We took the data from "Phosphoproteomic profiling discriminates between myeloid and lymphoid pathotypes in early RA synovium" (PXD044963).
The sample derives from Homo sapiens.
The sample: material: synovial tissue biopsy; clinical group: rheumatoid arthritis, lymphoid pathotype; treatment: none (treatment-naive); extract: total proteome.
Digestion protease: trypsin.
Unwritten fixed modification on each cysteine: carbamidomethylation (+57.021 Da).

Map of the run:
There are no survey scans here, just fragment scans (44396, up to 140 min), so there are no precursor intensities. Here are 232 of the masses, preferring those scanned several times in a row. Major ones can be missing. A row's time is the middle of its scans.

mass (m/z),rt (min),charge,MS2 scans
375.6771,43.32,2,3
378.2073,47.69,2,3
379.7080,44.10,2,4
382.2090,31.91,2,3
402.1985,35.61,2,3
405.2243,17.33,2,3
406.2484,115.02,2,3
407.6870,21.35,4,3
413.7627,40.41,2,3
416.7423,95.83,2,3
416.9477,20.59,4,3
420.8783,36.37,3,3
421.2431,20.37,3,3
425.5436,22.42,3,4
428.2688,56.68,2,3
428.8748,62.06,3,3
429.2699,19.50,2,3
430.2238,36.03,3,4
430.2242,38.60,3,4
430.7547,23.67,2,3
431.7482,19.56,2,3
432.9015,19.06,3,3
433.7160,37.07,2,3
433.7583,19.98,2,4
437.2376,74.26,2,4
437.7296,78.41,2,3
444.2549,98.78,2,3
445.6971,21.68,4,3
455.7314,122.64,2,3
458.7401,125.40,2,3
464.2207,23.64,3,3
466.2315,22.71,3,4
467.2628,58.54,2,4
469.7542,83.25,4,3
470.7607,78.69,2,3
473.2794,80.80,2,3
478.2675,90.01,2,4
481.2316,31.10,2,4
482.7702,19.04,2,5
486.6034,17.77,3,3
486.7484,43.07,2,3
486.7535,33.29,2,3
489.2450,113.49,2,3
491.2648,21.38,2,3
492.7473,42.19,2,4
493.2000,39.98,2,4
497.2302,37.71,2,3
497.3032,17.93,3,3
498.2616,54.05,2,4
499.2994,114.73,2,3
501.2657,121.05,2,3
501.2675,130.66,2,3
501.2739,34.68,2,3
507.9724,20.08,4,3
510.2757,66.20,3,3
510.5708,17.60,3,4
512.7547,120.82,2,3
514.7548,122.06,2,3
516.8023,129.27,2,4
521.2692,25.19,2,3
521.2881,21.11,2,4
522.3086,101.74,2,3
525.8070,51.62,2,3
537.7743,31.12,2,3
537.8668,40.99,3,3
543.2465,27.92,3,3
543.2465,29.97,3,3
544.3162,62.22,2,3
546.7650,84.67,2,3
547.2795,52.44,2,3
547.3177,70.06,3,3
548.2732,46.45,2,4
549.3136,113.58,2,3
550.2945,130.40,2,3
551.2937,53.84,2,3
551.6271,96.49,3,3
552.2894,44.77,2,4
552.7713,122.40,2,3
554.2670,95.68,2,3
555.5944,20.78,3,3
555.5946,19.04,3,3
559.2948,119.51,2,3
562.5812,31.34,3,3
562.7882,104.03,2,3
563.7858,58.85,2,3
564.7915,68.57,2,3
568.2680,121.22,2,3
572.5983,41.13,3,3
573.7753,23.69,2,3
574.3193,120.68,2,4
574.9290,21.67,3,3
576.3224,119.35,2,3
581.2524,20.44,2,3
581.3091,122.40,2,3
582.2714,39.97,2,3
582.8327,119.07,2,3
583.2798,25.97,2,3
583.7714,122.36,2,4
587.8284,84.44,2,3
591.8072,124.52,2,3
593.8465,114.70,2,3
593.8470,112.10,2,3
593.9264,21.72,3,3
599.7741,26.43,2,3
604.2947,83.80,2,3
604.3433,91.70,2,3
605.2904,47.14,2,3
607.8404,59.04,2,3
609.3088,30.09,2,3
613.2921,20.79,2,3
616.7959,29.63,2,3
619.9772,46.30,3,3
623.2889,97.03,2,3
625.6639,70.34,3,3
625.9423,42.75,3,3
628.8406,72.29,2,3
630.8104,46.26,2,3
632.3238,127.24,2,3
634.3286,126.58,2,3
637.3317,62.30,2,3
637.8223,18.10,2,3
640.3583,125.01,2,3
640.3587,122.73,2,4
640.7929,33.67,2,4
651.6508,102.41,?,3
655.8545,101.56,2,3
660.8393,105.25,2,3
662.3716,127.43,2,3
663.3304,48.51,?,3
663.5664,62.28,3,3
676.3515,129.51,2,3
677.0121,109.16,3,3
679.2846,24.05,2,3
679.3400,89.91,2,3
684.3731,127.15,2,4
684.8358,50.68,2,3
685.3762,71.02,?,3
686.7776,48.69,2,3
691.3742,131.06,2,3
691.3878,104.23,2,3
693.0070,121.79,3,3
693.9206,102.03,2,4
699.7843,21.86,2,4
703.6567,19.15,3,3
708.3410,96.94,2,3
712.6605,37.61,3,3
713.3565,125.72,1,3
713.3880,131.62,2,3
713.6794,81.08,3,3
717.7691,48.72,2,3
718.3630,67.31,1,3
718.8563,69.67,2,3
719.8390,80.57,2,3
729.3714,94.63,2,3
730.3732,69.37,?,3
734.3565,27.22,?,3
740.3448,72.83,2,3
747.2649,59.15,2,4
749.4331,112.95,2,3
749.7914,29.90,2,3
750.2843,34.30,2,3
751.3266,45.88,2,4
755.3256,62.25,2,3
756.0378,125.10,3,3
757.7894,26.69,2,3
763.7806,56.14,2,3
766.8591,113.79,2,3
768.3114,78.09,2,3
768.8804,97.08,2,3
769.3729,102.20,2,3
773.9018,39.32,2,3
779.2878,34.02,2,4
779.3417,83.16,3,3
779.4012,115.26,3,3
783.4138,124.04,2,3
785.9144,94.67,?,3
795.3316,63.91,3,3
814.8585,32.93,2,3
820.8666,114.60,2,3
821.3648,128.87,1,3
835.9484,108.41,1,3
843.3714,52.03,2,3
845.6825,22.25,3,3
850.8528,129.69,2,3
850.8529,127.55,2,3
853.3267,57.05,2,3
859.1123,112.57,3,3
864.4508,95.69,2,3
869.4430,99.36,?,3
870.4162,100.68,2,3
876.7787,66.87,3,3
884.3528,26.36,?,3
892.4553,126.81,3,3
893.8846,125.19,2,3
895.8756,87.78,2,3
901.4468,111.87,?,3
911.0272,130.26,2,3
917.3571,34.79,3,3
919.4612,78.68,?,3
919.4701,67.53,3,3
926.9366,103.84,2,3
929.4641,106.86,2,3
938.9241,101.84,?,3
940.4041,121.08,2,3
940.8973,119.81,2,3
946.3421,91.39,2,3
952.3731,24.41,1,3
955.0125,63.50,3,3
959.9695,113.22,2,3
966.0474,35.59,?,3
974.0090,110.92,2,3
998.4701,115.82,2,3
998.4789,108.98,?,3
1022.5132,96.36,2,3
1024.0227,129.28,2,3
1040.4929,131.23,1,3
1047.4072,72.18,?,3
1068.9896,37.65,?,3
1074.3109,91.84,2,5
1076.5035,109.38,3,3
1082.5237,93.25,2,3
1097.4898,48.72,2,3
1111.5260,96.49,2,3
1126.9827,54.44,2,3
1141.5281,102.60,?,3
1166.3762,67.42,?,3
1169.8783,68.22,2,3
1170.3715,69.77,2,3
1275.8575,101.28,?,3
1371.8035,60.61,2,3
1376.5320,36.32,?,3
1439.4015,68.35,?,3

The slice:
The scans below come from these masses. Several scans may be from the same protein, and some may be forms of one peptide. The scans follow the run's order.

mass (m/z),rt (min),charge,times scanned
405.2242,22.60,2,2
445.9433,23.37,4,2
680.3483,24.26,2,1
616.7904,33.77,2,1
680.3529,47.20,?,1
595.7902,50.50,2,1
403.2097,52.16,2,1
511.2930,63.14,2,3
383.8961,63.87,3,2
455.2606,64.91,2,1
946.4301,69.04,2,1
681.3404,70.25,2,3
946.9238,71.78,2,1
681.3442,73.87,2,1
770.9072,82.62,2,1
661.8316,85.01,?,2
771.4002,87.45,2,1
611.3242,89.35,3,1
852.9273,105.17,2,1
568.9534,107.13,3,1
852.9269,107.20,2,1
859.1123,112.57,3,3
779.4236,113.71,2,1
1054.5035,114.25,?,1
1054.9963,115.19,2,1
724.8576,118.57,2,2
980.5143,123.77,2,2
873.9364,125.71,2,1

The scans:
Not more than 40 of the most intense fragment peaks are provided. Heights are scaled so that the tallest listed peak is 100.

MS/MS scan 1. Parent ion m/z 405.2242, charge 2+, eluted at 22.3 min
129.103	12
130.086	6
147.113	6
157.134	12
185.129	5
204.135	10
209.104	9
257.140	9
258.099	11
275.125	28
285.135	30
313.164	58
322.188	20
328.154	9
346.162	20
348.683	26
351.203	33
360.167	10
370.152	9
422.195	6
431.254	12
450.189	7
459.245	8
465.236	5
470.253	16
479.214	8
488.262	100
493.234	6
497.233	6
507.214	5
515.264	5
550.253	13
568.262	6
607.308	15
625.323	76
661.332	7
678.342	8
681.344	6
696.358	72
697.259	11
Rank 1: LAHHFGK (confidence 0.99)
Source protein: Hemoglobin subunit beta (HBB, P68871) (or a close relative)
Fragment matches: 129.103 = y1-18 | 130.086 = y1-17 | 147.113 = y1 | 157.134 = a2 | 185.129 = b2 | 204.135 = y2 | 209.104 = AH internal | 257.140 = HF-28 internal | 275.125 = HH internal | 285.135 = HF internal | 313.164 = y5(2+) | 322.188 = b3 | 346.162 = AHH internal | 348.683 = y6(2+) | 351.203 = y3 | 422.195 = HHF internal | 431.254 = a4 | 459.245 = b4 | 470.253 = y4-18 | 479.214 = HHFG internal | 488.262 = y4 | 493.234 = AHHF internal | 625.323 = y5 | 696.358 = y6

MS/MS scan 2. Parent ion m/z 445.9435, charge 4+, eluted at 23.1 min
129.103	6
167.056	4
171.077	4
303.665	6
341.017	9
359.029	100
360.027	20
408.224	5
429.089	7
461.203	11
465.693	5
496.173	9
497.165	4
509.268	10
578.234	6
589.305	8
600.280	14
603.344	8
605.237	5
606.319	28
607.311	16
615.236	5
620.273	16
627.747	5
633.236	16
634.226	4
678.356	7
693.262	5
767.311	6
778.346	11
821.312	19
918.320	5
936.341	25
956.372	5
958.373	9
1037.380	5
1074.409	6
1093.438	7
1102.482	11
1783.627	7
Rank 1: TDTSHHDQ[+0.9840]DHPTFNK (confidence 0.85)
Source protein: Alpha-1-antitrypsin (SERPINA1, P01009)
Fragment matches: 129.103 = y1-18 | 303.665 = y5(2+) | 408.224 = y3 | 509.268 = y4 | 589.305 = y5-17 | 606.319 = y5 | 620.273 = y10(2+) | 627.747 = b11-18(2+) | 1102.482 = y9

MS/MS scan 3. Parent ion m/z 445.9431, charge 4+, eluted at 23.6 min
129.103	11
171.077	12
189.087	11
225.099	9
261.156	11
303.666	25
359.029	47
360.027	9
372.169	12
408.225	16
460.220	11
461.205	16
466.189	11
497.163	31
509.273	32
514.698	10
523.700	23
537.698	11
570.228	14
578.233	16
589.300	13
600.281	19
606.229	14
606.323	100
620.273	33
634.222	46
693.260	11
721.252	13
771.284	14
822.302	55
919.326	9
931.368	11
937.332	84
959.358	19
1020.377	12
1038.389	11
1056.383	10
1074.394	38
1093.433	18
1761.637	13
Same precursor as scan 2. Shared peaks include that scan's y3, y4, y5, y5(2+) and y10(2+).
Rank 1: TDTSHHDQ[+0.9840]DHPTFNK (confidence 0.85)
Source protein: Alpha-1-antitrypsin (SERPINA1, P01009)
Fragment matches: 129.103 = y1-18 | 189.087 = a2 | 261.156 = y2 | 303.666 = y5(2+) | 408.225 = y3 | 460.220 = PTFN internal | 497.163 = HDQ[+0.9840]D internal | 509.273 = y4 | 589.300 = y5-17 | 606.323 = y5 | 620.273 = y10(2+) | 1020.377 = b9-18 | 1038.389 = b9

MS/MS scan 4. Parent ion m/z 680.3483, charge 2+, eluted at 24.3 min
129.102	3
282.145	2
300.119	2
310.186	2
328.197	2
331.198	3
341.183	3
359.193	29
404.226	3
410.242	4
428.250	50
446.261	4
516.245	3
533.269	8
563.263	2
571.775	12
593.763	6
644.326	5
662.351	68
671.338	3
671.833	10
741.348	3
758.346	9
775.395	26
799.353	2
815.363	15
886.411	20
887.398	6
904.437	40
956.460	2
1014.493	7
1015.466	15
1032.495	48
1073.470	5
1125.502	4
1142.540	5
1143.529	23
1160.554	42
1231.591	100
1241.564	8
Rank 1: KAQQELEEQTR (confidence 0.99)
Source protein: Moesin (MSN, P26038)
Fragment matches: 310.186 = b3-18 | 328.197 = b3 | 341.183 = b6-17(2+) | 404.226 = y3 | 516.245 = y4-17 | 533.269 = y4 | 571.775 = y9-18(2+) | 671.338 = p-18(2+) | 671.833 = p-17(2+) | 775.395 = y6 | 904.437 = y7 | 956.460 = b8 | 1014.493 = y8-18 | 1015.466 = y8-17 | 1032.495 = y8 | 1142.540 = y9-18 | 1143.529 = y9-17 | 1160.554 = y9 | 1231.591 = y10

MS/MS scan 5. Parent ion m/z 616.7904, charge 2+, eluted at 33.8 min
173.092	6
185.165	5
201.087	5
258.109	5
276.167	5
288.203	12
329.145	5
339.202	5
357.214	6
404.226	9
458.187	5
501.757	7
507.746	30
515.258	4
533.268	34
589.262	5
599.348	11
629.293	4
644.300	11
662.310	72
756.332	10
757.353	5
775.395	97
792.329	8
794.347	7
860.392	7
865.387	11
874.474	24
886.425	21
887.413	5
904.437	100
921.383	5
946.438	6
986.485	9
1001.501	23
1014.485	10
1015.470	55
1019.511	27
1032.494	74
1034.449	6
Against scan 4, the neutral mass is about 127.12 Da lighter. The peaks in common include that scan's y3, y4, y6, y7 and y8. Moved by the same mass: scan 4's b3 to 201.087 (b2 here).
Rank 1: AQ[+0.9840]QELEEQTR (confidence 0.95)
Source protein: Moesin (MSN, P26038)
Fragment matches: 173.092 = a2 | 201.087 = b2 | 258.109 = Q[+0.9840]Q internal | 276.167 = y2 | 329.145 = b3 | 404.226 = y3 | 458.187 = b4 | 507.746 = y8-18(2+) | 515.258 = y4-18 | 533.268 = y4 | 644.300 = y5-18 | 662.310 = y5 | 775.395 = y6 | 886.425 = y7-18 | 887.413 = y7-17 | 904.437 = y7 | 1014.485 = y8-18 | 1015.470 = y8-17 | 1032.494 = y8

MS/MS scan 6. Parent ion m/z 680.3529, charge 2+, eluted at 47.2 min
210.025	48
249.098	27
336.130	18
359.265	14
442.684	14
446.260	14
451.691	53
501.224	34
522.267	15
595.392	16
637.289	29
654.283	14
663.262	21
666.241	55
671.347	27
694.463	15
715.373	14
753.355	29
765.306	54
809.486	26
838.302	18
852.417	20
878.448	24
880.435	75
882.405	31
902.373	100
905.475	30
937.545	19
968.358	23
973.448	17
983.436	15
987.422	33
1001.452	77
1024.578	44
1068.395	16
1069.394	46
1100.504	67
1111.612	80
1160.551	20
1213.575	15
Rank 1: [-17.0265]-QHSSQDVHVVLK (confidence 0.99)
Source protein: NSFL1 cofactor p47 (NSFL1C, Q9UNZ2)
Fragment matches: 249.098 = b2 | 336.130 = b3 | 359.265 = y3 | 442.684 = b8-18(2+) | 451.691 = b8(2+) | 501.224 = b9(2+) | 595.392 = y5 | 666.241 = b6 | 671.347 = p-18(2+) | 694.463 = y6 | 809.486 = y7 | 902.373 = b8 | 937.545 = y8 | 983.436 = b9-18 | 1024.578 = y9 | 1100.504 = b10 | 1111.612 = y10

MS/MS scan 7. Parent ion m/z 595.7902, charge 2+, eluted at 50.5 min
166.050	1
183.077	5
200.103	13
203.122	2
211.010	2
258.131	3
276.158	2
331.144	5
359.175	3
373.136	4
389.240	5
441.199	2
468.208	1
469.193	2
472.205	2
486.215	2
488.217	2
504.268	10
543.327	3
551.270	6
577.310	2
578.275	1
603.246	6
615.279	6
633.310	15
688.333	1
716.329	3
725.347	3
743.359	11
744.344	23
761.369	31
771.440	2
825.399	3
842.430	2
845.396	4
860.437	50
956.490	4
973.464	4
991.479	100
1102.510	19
Rank 1: AQMVQEDLEK (confidence 0.99)
Source protein: Moesin (MSN, P26038)
Fragment matches: 183.077 = b2-17 | 200.103 = b2 | 276.158 = y2 | 331.144 = b3 | 359.175 = QMV internal | 373.136 = QED internal | 389.240 = y3 | 472.205 = VQED internal | 488.217 = MVQE internal | 504.268 = y4 | 551.270 = y9-18(2+) | 633.310 = y5 | 743.359 = y6-18 | 744.344 = y6-17 | 761.369 = y6 | 842.430 = y7-18 | 860.437 = y7 | 973.464 = y8-18 | 991.479 = y8 | 1102.510 = y9-17

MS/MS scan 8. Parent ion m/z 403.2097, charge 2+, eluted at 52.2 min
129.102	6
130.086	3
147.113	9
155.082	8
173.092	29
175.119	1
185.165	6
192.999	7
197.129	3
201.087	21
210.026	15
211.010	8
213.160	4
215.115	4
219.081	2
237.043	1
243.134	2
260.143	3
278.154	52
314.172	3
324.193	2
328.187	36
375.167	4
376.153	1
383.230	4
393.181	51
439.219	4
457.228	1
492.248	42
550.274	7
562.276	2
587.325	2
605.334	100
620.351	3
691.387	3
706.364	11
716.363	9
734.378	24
Rank 1: AQ[+0.9840]LVDMK (confidence 0.99)
Source protein: Fibrinogen alpha chain (FGA, P02671)
Fragment matches: 129.102 = y1-18 | 130.086 = y1-17 | 147.113 = y1 | 173.092 = a2 | 185.165 = LV-28 internal | 201.087 = b2 | 213.160 = LV internal | 243.134 = Q[+0.9840]L internal | 260.143 = y2-18 | 278.154 = y2 | 314.172 = b3 | 328.187 = LVD internal | 375.167 = y3-18 | 376.153 = y3-17 | 393.181 = y3 | 457.228 = Q[+0.9840]LVD internal | 492.248 = y4 | 587.325 = y5-18 | 605.334 = y5 | 716.363 = y6-18 | 734.378 = y6

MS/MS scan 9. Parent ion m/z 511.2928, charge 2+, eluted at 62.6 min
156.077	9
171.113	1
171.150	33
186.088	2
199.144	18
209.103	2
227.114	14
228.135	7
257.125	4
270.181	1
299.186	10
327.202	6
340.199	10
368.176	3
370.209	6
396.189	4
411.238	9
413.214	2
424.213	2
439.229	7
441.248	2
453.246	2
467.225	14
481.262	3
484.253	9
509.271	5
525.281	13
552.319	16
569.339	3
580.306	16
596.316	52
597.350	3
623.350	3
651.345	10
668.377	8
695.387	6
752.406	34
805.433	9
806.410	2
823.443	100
Rank 1: VVAGVANALAH (confidence 0.99)
Source protein: Hemoglobin subunit beta (HBB, P68871) (or a close relative)
Fragment matches: 156.077 = y1 | 171.113 = VA internal | 171.150 = a2 | 186.088 = AN internal | 199.144 = b2 | 209.103 = y2-18 | 227.114 = y2 | 228.135 = VAG internal | 257.125 = ANA internal | 270.181 = b3 | 327.202 = b4 | 340.199 = y3 | 370.209 = ANAL internal | 411.238 = y4 | 453.246 = y10-17(2+) | 525.281 = y5 | 596.316 = y6 | 695.387 = y7 | 752.406 = y8 | 806.410 = y9-17 | 823.443 = y9

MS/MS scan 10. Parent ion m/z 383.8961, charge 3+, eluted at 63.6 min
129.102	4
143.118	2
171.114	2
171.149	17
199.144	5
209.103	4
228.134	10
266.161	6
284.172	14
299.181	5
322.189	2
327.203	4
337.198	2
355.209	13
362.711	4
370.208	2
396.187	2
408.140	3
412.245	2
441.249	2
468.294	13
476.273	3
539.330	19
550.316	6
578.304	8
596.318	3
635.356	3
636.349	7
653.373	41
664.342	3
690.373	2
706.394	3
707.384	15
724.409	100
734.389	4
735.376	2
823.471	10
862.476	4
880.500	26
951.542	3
Relative to scan 9, this peptide measures about 128.10 Da heavier. Recurring here: scan 9's b2 and b4. Moved by the same mass: scan 9's y1 to 284.172 (y2 here), y2 to 355.209 (y3 here), y3 to 468.294 (y4 here), y4 to 539.330 (y5 here), y5 to 653.373 (y6 here).
Rank 1: VVAGVANALAHK (confidence 0.99)
Source protein: Hemoglobin subunit beta (HBB, P68871) (or a close relative)
Fragment matches: 129.102 = y1-18 | 143.118 = VA-28 internal | 171.114 = VA internal | 171.149 = a2 | 199.144 = b2 | 209.103 = AH internal | 228.134 = VAG internal | 266.161 = y2-18 | 284.172 = y2 | 322.189 = LAH internal | 327.203 = b4 | 337.198 = y3-18 | 355.209 = y3 | 362.711 = y7(2+) | 370.208 = ANAL internal | 412.245 = y8(2+) | 468.294 = y4 | 476.273 = y10(2+) | 539.330 = y5 | 636.349 = y6-17 | 653.373 = y6 | 707.384 = y7-17 | 724.409 = y7 | 823.471 = y8 | 880.500 = y9 | 951.542 = y10

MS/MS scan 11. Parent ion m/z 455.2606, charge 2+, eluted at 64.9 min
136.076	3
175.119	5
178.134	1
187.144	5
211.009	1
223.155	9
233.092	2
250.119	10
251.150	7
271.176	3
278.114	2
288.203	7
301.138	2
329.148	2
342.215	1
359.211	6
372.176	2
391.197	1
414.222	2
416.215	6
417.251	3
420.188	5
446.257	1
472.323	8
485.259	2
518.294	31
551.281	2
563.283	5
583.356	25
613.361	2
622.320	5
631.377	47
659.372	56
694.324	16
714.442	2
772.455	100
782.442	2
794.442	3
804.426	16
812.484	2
Rank 1: HLLQ[+0.9840]ELR (confidence 0.50) or HLIQ[+0.9840]ELR (confidence 0.50)
Mass alone cannot separate the I and L versions.
Source protein: WD repeat domain phosphoinositide-interacting protein 3 (WDR45B, Q5MNZ6) (or a close relative)
Fragment matches, assuming the first: 175.119 = y1 | 223.155 = a2 | 251.150 = b2 | 271.176 = y2-17 | 288.203 = y2 | 372.176 = LQ[+0.9840]E internal | 446.257 = p-18(2+) | 485.259 = LLQ[+0.9840]E internal | 622.320 = b5 | 659.372 = y5 | 772.455 = y6

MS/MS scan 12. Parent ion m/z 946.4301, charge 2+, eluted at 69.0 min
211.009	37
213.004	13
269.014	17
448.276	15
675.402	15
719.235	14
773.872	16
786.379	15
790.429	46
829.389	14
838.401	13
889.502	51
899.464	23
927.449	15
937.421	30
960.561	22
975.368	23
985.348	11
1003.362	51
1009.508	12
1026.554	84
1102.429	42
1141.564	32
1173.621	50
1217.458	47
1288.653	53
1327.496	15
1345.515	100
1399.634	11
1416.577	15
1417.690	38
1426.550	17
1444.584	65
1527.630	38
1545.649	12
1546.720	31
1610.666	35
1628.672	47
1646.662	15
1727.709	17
Rank 1: DTEEEDFHVDQVTTVK (confidence 0.99)
Source protein: Alpha-1-antitrypsin (SERPINA1, P01009)
Fragment matches: 448.276 = y4 | 675.402 = y6 | 719.235 = b6 | 773.872 = y13(2+) | 790.429 = y7 | 829.389 = y14-18(2+) | 889.502 = y8 | 937.421 = p-18(2+) | 975.368 = a8 | 985.348 = b8-18 | 1003.362 = b8 | 1026.554 = y9 | 1102.429 = b9 | 1173.621 = y10 | 1217.458 = b10 | 1288.653 = y11 | 1327.496 = b11-18 | 1345.515 = b11 | 1417.690 = y12 | 1444.584 = b12 | 1527.630 = b13-18 | 1628.672 = b14-18

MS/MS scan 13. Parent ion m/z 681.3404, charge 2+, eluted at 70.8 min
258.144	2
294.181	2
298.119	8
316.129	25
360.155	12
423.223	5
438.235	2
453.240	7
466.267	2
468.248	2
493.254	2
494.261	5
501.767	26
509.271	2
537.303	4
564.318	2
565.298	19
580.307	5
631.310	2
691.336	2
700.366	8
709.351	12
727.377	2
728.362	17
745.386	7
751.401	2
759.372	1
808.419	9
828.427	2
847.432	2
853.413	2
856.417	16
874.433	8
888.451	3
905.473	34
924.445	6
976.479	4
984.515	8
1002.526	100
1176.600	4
Rank 1: EFTPPVQ[-17.0265]AAYQK (confidence 0.40)
Source protein: Hemoglobin subunit beta (HBB, P68871) (or a close relative), if the peptide is right
Fragment matches: 258.144 = y2-17 | 360.155 = b3-18 | 438.235 = y3 | 509.271 = y4 | 580.307 = y5 | 691.336 = y6 | 853.413 = b8 | 924.445 = b9 | 984.515 = y9

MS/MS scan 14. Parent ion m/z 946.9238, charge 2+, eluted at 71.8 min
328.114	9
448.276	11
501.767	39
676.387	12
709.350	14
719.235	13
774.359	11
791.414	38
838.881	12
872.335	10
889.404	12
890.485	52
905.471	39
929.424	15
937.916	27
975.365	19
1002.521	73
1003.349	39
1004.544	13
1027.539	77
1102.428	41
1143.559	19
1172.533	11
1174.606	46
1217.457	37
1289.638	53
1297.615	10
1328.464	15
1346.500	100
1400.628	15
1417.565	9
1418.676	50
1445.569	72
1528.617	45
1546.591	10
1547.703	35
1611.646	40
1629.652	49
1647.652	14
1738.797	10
Relative to scan 12, the neutral mass is about 0.99 Da heavier. Recurring here: scan 12's b6, b8, b9, b10 and y4. Moved by the same mass: that scan's b11 to 1346.500, b12 to 1445.569, y6 to 676.387, y7 to 791.414, y8 to 890.485.
Rank 1: DTEEEDFHVDQ[+0.9840]VTTVK (confidence 0.99)
Source protein: Alpha-1-antitrypsin (SERPINA1, P01009)
Fragment matches: 328.114 = b3-18 | 448.276 = y4 | 676.387 = y6 | 719.235 = b6 | 774.359 = y13(2+) | 791.414 = y7 | 838.881 = y14(2+) | 889.404 = y15(2+) | 890.485 = y8 | 937.916 = p-18(2+) | 975.365 = a8 | 1003.349 = b8 | 1027.539 = y9 | 1102.428 = b9 | 1174.606 = y10 | 1217.457 = b10 | 1289.638 = y11 | 1346.500 = b11 | 1417.565 = a12 | 1418.676 = y12 | 1445.569 = b12 | 1528.617 = b13-18 | 1547.703 = y13 | 1629.652 = b14-18 | 1647.652 = b14

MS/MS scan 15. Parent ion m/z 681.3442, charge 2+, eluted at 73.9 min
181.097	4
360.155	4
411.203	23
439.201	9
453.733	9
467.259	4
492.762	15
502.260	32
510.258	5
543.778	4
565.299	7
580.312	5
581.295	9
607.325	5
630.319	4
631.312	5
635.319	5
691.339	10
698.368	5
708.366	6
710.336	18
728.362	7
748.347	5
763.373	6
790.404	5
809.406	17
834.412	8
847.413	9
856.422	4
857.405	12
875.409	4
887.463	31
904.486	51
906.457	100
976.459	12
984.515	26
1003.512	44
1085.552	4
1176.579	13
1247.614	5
Rank 1: no reliable match

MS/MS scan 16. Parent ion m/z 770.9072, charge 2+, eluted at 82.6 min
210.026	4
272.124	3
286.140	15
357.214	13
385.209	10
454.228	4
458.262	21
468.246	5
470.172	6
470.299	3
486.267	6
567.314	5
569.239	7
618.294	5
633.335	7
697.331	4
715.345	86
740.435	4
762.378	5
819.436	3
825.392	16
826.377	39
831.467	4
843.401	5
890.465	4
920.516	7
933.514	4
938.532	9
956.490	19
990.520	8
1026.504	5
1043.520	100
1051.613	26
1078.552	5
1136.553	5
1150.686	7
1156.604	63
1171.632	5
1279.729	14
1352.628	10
Rank 1: LGDVISIQPCPDVK (confidence 0.99)
Source protein: Transitional endoplasmic reticulum ATPase (VCP, P55072)
Fragment matches: 272.124 = GDV internal | 286.140 = b3 | 357.214 = a4 | 385.209 = b4 | 458.262 = y4 | 470.172 = PCPD internal | 567.314 = b6-18 | 569.239 = PCPDV internal | 618.294 = y5 | 697.331 = y6-18 | 715.345 = y6 | 825.392 = y7-18 | 826.377 = y7-17 | 843.401 = y7 | 956.490 = y8 | 1043.520 = y9 | 1156.604 = y10

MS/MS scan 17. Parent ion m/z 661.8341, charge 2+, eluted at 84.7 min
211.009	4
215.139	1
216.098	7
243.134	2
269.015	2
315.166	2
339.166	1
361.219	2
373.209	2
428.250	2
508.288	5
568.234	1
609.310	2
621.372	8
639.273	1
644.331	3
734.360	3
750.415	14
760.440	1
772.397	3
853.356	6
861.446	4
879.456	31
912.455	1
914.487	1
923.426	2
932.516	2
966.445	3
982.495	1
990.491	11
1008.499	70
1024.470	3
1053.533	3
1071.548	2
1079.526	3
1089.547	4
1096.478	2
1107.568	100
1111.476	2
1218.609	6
Rank 1: SQVEEELFSVR (confidence 0.99)
Source protein: Plectin (PLEC, Q15149)
Fragment matches: 215.139 = EL-28 internal | 216.098 = b2 | 243.134 = EL internal | 315.166 = b3 | 361.219 = y3 | 508.288 = y4 | 609.310 = y10-18(2+) | 621.372 = y5 | 750.415 = y6 | 861.446 = y7-18 | 879.456 = y7 | 990.491 = y8-18 | 1008.499 = y8 | 1107.568 = y9 | 1218.609 = y10-17

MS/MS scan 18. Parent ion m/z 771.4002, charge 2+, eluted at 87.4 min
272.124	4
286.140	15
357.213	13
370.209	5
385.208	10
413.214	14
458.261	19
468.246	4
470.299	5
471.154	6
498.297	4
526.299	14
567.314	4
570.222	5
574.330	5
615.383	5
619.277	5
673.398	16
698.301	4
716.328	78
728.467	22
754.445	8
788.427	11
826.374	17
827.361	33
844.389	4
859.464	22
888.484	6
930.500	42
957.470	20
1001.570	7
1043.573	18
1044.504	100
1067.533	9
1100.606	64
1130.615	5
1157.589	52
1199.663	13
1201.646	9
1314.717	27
Rank 1: not identified

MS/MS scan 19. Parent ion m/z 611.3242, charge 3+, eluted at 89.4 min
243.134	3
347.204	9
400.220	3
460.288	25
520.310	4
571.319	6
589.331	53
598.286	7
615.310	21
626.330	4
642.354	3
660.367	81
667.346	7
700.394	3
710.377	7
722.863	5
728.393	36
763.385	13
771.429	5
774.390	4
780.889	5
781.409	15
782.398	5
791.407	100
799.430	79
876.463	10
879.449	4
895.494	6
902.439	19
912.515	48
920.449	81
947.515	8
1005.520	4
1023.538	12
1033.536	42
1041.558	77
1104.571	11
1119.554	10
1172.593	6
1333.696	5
Rank 1: KTQEQLALEMAELTAR (confidence 0.99)
Source protein: Moesin (MSN, P26038)
Fragment matches: 243.134 = LE internal | 347.204 = y3 | 400.220 = b7(2+) | 460.288 = y4 | 571.319 = y5-18 | 589.331 = y5 | 598.286 = b5-17 | 615.310 = b5 | 642.354 = y6-18 | 660.367 = y6 | 700.394 = a6 | 710.377 = b6-18 | 728.393 = b6 | 782.398 = b7-17 | 791.407 = y7 | 799.430 = b7 | 895.494 = b8-17 | 902.439 = y8-18 | 912.515 = b8 | 920.449 = y8 | 1023.538 = b9-18 | 1033.536 = y9 | 1041.558 = b9 | 1104.571 = y10 | 1172.593 = b10

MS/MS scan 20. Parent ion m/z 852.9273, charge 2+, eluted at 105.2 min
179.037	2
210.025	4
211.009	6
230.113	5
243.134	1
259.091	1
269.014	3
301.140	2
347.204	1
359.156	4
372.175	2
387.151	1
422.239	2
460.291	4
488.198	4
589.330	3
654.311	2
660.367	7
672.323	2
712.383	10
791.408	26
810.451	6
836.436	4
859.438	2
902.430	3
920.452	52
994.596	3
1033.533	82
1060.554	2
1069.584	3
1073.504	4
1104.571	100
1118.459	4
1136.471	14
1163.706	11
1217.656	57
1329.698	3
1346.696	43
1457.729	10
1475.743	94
Compared with scan 19, this peptide measures about 127.11 Da lighter. Shared peaks include that scan's y3, y4, y5, y6, y7, y8, y9 and y10. Shifted by that mass: scan 19's b5 to 488.198 (b4 here), b7 to 672.323 (b6 here).
Rank 1: TQEQ[+0.9840]LALEMAELTAR (confidence 0.99)
Source protein: Moesin (MSN, P26038)
Fragment matches: 230.113 = b2 | 243.134 = Q[+0.9840]L internal | 259.091 = EQ[+0.9840] internal | 347.204 = y3 | 359.156 = b3 | 372.175 = EQ[+0.9840]L internal | 387.151 = QEQ[+0.9840] internal | 460.291 = y4 | 488.198 = b4 | 589.330 = y5 | 654.311 = b6-18 | 660.367 = y6 | 672.323 = b6 | 791.408 = y7 | 920.452 = y8 | 1033.533 = y9 | 1104.571 = y10 | 1217.656 = y11 | 1346.696 = y12 | 1457.729 = y13-18 | 1475.743 = y13

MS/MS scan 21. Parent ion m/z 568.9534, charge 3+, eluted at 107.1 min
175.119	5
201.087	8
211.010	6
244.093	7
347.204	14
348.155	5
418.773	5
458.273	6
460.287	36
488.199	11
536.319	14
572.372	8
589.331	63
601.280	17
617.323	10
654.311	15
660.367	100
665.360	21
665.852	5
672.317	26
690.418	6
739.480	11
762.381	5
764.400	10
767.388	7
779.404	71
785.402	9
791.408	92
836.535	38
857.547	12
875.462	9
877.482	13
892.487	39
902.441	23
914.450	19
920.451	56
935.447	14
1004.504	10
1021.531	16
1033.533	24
Same neutral mass as scan 20, at another charge, but 2 min later. A modification may sit on another residue here, which would move the fragments between the two sites. Shared peaks include scan 20's b6, y3, y4, y5, y6, y7, y8 and y9.
Rank 1: TQ[+0.9840]EQLALEMAELTAR (confidence 0.65) or TQEQ[+0.9840]LALEMAELTAR (confidence 0.30)
Positional isomers that this scan does not fully resolve.
Source protein: Moesin (MSN, P26038)
Fragment matches, assuming the first: 175.119 = y1 | 201.087 = AE internal | 347.204 = y3 | 460.287 = y4 | 488.199 = b4 | 589.331 = y5 | 601.280 = b5 | 654.311 = b6-18 | 660.367 = y6 | 672.317 = b6 | 767.388 = b7-18 | 785.402 = b7 | 791.408 = y7 | 902.441 = y8-18 | 914.450 = b8 | 920.451 = y8 | 1033.533 = y9

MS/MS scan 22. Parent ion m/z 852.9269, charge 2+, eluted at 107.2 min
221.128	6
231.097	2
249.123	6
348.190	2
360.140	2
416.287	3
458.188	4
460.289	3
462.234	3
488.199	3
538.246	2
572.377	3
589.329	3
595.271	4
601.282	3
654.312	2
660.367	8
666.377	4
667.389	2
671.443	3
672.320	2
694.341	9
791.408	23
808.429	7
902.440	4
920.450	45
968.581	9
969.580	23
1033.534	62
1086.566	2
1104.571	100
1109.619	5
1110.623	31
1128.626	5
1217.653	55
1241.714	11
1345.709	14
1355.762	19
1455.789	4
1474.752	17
Same precursor as scan 20, but 2 min later. A modification may sit on another residue here, which would move the fragments between the two sites. The peaks in common include that scan's y4, y5, y6, y7, y8, y9, y10 and y11.
Rank 1: TQ[+0.9840]EQLALEMAELTAR (confidence 0.98)
Source protein: Moesin (MSN, P26038)
Fragment matches: 231.097 = b2 | 360.140 = b3 | 460.289 = y4 | 488.199 = b4 | 589.329 = y5 | 601.282 = b5 | 654.312 = b6-18 | 660.367 = y6 | 672.320 = b6 | 791.408 = y7 | 902.440 = y8-18 | 920.450 = y8 | 1033.534 = y9 | 1086.566 = y10-18 | 1104.571 = y10 | 1217.653 = y11 | 1345.709 = y12 | 1474.752 = y13

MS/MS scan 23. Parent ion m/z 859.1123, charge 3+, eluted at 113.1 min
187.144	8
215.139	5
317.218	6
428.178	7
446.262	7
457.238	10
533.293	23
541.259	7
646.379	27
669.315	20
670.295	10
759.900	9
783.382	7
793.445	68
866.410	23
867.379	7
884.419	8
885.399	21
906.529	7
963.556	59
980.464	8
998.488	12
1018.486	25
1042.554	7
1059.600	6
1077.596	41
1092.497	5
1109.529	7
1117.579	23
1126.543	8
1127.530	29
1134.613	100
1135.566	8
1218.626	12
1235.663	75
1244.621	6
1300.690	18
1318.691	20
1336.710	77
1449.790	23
Rank 1: TLNQPDSQ[+0.9840]LQLTTGNGLFLSEGLK (confidence 0.85)
Source protein: Alpha-1-antitrypsin (SERPINA1, P01009)
Fragment matches: 187.144 = a2 | 215.139 = b2 | 317.218 = y3 | 428.178 = QPDS internal | 446.262 = y4 | 457.238 = b4 | 533.293 = y5 | 646.379 = y6 | 669.315 = b6 | 793.445 = y7 | 867.379 = b8-18 | 885.399 = b8 | 906.529 = y8 | 963.556 = y9 | 980.464 = b9-18 | 998.488 = b9 | 1077.596 = y10 | 1117.579 = y11-17 | 1126.543 = b10 | 1134.613 = y11 | 1218.626 = y12-17 | 1235.663 = y12 | 1318.691 = y13-18 | 1336.710 = y13 | 1449.790 = y14

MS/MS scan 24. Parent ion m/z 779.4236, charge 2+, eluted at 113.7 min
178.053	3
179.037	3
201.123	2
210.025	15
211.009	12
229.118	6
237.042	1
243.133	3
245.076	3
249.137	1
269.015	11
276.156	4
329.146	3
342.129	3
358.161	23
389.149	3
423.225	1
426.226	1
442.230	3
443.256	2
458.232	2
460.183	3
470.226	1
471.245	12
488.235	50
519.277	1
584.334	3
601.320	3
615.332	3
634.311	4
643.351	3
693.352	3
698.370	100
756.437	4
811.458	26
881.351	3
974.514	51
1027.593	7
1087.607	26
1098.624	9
Rank 1: LDQ[+0.9840]LIYIPLPDEK (confidence 0.99)
Source protein: Transitional endoplasmic reticulum ATPase (VCP, P55072)
Fragment matches: 201.123 = a2 | 229.118 = b2 | 243.133 = Q[+0.9840]L internal | 245.076 = DQ[+0.9840] internal | 276.156 = y2 | 342.129 = PDE internal | 358.161 = b3 | 423.225 = PLPD internal | 470.226 = y4-18 | 471.245 = b4 | 488.235 = y4 | 584.334 = b5 | 601.320 = y5 | 698.370 = y6 | 811.458 = y7 | 974.514 = y8 | 1087.607 = y9

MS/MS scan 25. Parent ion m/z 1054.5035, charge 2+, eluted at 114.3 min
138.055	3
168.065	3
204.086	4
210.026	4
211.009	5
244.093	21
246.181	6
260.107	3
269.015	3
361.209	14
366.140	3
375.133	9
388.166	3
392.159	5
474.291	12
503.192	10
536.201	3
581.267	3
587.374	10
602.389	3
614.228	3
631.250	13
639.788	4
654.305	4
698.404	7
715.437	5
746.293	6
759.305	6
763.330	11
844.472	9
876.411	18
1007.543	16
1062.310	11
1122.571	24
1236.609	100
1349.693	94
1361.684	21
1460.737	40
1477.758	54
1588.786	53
Rank 1: DQMQQQLNDYEQLLDVK (confidence 0.99)
Source protein: Lamin-B1 (LMNB1, P20700)
Fragment matches: 244.093 = b2 | 246.181 = y2 | 260.107 = QM internal | 361.209 = y3 | 375.133 = b3 | 388.166 = QMQ internal | 474.291 = y4 | 503.192 = b4 | 536.201 = DYEQ internal | 587.374 = y5 | 614.228 = b5-17 | 631.250 = b5 | 698.404 = y6-17 | 715.437 = y6 | 759.305 = b6 | 844.472 = y7 | 1007.543 = y8 | 1122.571 = y9 | 1236.609 = y10 | 1349.693 = y11 | 1460.737 = y12-17 | 1477.758 = y12 | 1588.786 = y13-17

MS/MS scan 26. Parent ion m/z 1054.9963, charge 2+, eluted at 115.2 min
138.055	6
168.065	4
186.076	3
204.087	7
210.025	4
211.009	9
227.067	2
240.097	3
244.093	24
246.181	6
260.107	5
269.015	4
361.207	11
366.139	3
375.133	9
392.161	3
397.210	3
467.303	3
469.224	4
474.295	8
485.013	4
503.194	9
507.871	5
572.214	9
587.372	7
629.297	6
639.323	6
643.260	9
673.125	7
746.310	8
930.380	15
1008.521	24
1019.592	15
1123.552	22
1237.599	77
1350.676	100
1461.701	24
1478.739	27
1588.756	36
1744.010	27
Against scan 25, the neutral mass is about 0.99 Da heavier. Shared peaks include that scan's b2, b3, b4, y2, y3, y4 and y5. Moved by the same mass: that scan's y8 to 1008.521, y9 to 1123.552, y10 to 1237.599, y11 to 1350.676, y12 to 1478.739.
Rank 1: DQMQQQLNDYEQ[+0.9840]LLDVK (confidence 0.95)
Source protein: Lamin-B1 (LMNB1, P20700)
Fragment matches: 227.067 = b2-17 | 244.093 = b2 | 246.181 = y2 | 260.107 = QM internal | 361.207 = y3 | 375.133 = b3 | 474.295 = y4 | 503.194 = b4 | 587.372 = y5 | 1008.521 = y8 | 1123.552 = y9 | 1237.599 = y10 | 1350.676 = y11 | 1461.701 = y12-17 | 1478.739 = y12

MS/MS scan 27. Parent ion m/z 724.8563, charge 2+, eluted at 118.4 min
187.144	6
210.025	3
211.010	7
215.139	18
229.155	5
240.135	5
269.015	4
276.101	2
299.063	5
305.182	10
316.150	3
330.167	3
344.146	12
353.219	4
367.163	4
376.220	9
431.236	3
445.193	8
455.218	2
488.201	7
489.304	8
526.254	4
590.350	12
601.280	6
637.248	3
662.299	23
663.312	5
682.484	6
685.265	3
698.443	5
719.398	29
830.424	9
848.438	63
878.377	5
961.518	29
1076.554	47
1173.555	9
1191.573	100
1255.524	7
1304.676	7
Rank 1: [+43.0058]-TIDDLEETLASAK (confidence 0.85)
Source protein: Isoform 2 of Tropomyosin beta chain (TPM2, P07951-2) (or a close relative)
Fragment matches: 187.144 = TL-28 internal | 215.139 = TL internal | 240.135 = b2-18 | 305.182 = y3 | 344.146 = IDD internal | 376.220 = y4 | 488.201 = b4 | 489.304 = y5 | 590.350 = y6 | 601.280 = b5 | 719.398 = y7 | 830.424 = y8-18 | 848.438 = y8 | 961.518 = y9 | 1076.554 = y10 | 1173.555 = y11-18 | 1191.573 = y11 | 1304.676 = y12

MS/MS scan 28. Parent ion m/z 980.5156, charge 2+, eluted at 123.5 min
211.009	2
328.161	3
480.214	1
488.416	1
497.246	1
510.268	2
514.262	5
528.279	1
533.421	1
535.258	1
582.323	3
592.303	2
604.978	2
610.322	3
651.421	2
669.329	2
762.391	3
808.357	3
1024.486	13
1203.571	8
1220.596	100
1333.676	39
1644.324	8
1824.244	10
Rank 1: ISVNNVLPVFDNLMQQ[+0.9840]K (confidence 0.45) or ISVNNVLPVFDNLMQ[+0.9840]QK (confidence 0.40)
Positional isomers that this scan does not fully resolve.
Source protein: Cathepsin D (CTSD, P07339)
Fragment matches, assuming the first: 328.161 = VNN internal | 510.268 = b5-18 | 528.279 = b5 | 535.258 = y4 | 610.322 = b6-17 | 762.391 = y6 | 1024.486 = y8 | 1203.571 = y10-17 | 1220.596 = y10 | 1333.676 = y11

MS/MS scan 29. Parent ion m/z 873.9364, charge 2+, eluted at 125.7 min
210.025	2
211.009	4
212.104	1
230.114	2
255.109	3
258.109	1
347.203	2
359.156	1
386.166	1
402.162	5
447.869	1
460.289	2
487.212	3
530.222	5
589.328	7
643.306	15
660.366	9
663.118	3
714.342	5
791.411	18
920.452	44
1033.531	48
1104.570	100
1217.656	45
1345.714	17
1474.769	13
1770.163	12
Compared with scan 20, this peptide measures about 42.02 Da heavier. Recurring here: scan 20's y4, y5, y6, y7, y8, y9, y10 and y11. Shifted by that mass: scan 20's b4 to 530.222, b6 to 714.342.
Rank 1: [+43.0058]-TQEQLALEMAELTAR (confidence 0.85)
Source protein: Moesin (MSN, P26038)
Fragment matches: 230.114 = QE-28 internal | 255.109 = b2-18 | 258.109 = QE internal | 347.203 = y3 | 386.166 = QEQ internal | 402.162 = b3 | 460.289 = y4 | 530.222 = b4 | 589.328 = y5 | 643.306 = b5 | 660.366 = y6 | 714.342 = b6 | 791.411 = y7 | 920.452 = y8 | 1033.531 = y9 | 1104.570 = y10 | 1217.656 = y11 | 1345.714 = y12 | 1474.769 = y13

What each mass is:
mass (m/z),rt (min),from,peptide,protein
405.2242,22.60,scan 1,LAHHFGK,HBB (or a close relative)
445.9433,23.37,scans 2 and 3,TDTSHHDQ[+0.9840]DHPTFNK,SERPINA1
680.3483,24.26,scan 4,KAQQELEEQTR,MSN
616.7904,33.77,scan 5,AQ[+0.9840]QELEEQTR,MSN
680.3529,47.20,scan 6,[-17.0265]-QHSSQDVHVVLK,NSFL1C
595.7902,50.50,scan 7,AQMVQEDLEK,MSN
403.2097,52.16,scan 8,AQ[+0.9840]LVDMK,FGA
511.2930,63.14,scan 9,VVAGVANALAH,HBB (or a close relative)
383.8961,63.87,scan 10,VVAGVANALAHK,HBB (or a close relative)
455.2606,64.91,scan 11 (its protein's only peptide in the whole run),HLLQ[+0.9840]ELR (I or L uncertain),WDR45B (or a close relative) (rests on one peptide)
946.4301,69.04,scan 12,DTEEEDFHVDQVTTVK,SERPINA1
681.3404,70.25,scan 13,EFTPPVQ[-17.0265]AAYQK (only a guess),"HBB (or a close relative), if the peptide is right"
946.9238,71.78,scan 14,DTEEEDFHVDQ[+0.9840]VTTVK,SERPINA1
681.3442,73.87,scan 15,unknown,-
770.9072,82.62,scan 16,LGDVISIQPCPDVK,VCP
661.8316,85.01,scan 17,SQVEEELFSVR,PLEC
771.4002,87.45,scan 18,unknown,-
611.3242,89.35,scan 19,KTQEQLALEMAELTAR,MSN
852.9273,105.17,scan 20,TQEQ[+0.9840]LALEMAELTAR,MSN
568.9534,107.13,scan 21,TQ[+0.9840]EQLALEMAELTAR (site uncertain),MSN
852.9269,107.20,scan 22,TQ[+0.9840]EQLALEMAELTAR,MSN
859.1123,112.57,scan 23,TLNQPDSQ[+0.9840]LQLTTGNGLFLSEGLK,SERPINA1
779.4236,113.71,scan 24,LDQ[+0.9840]LIYIPLPDEK,VCP
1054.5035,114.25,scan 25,DQMQQQLNDYEQLLDVK,LMNB1
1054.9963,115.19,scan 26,DQMQQQLNDYEQ[+0.9840]LLDVK,LMNB1
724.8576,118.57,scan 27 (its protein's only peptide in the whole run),[+43.0058]-TIDDLEETLASAK,TPM2 (or a close relative) (rests on one peptide)
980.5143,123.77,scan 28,ISVNNVLPVFDNLMQQ[+0.9840]K (site uncertain),CTSD
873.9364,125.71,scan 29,[+43.0058]-TQEQLALEMAELTAR,MSN

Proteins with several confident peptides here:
- Scans 1, 9 and 10: 3 peptides of Hemoglobin subunit beta (HBB, P68871). These scans cover residues 115-121 and 134-145 of its 147 residues. 2 of the peptides could also come from a close relative. Scan 13 may belong here too.
- Scans 2, 3, 12, 14 and 23: 3 peptides of Alpha-1-antitrypsin (SERPINA1, P01009). These scans cover residues 35-49, 126-149 and 226-241 of its 418 residues.
- Scans 4, 5, 7, 19, 20, 21, 22 and 29: 5 peptides of Moesin (MSN, P26038). These scans cover residues 360-370, 412-427 and 449-458 of its 577 residues.
- Scans 16 and 24: 2 peptides of Transitional endoplasmic reticulum ATPase (VCP, P55072). These scans cover residues 96-109 and 639-651 of its 806 residues.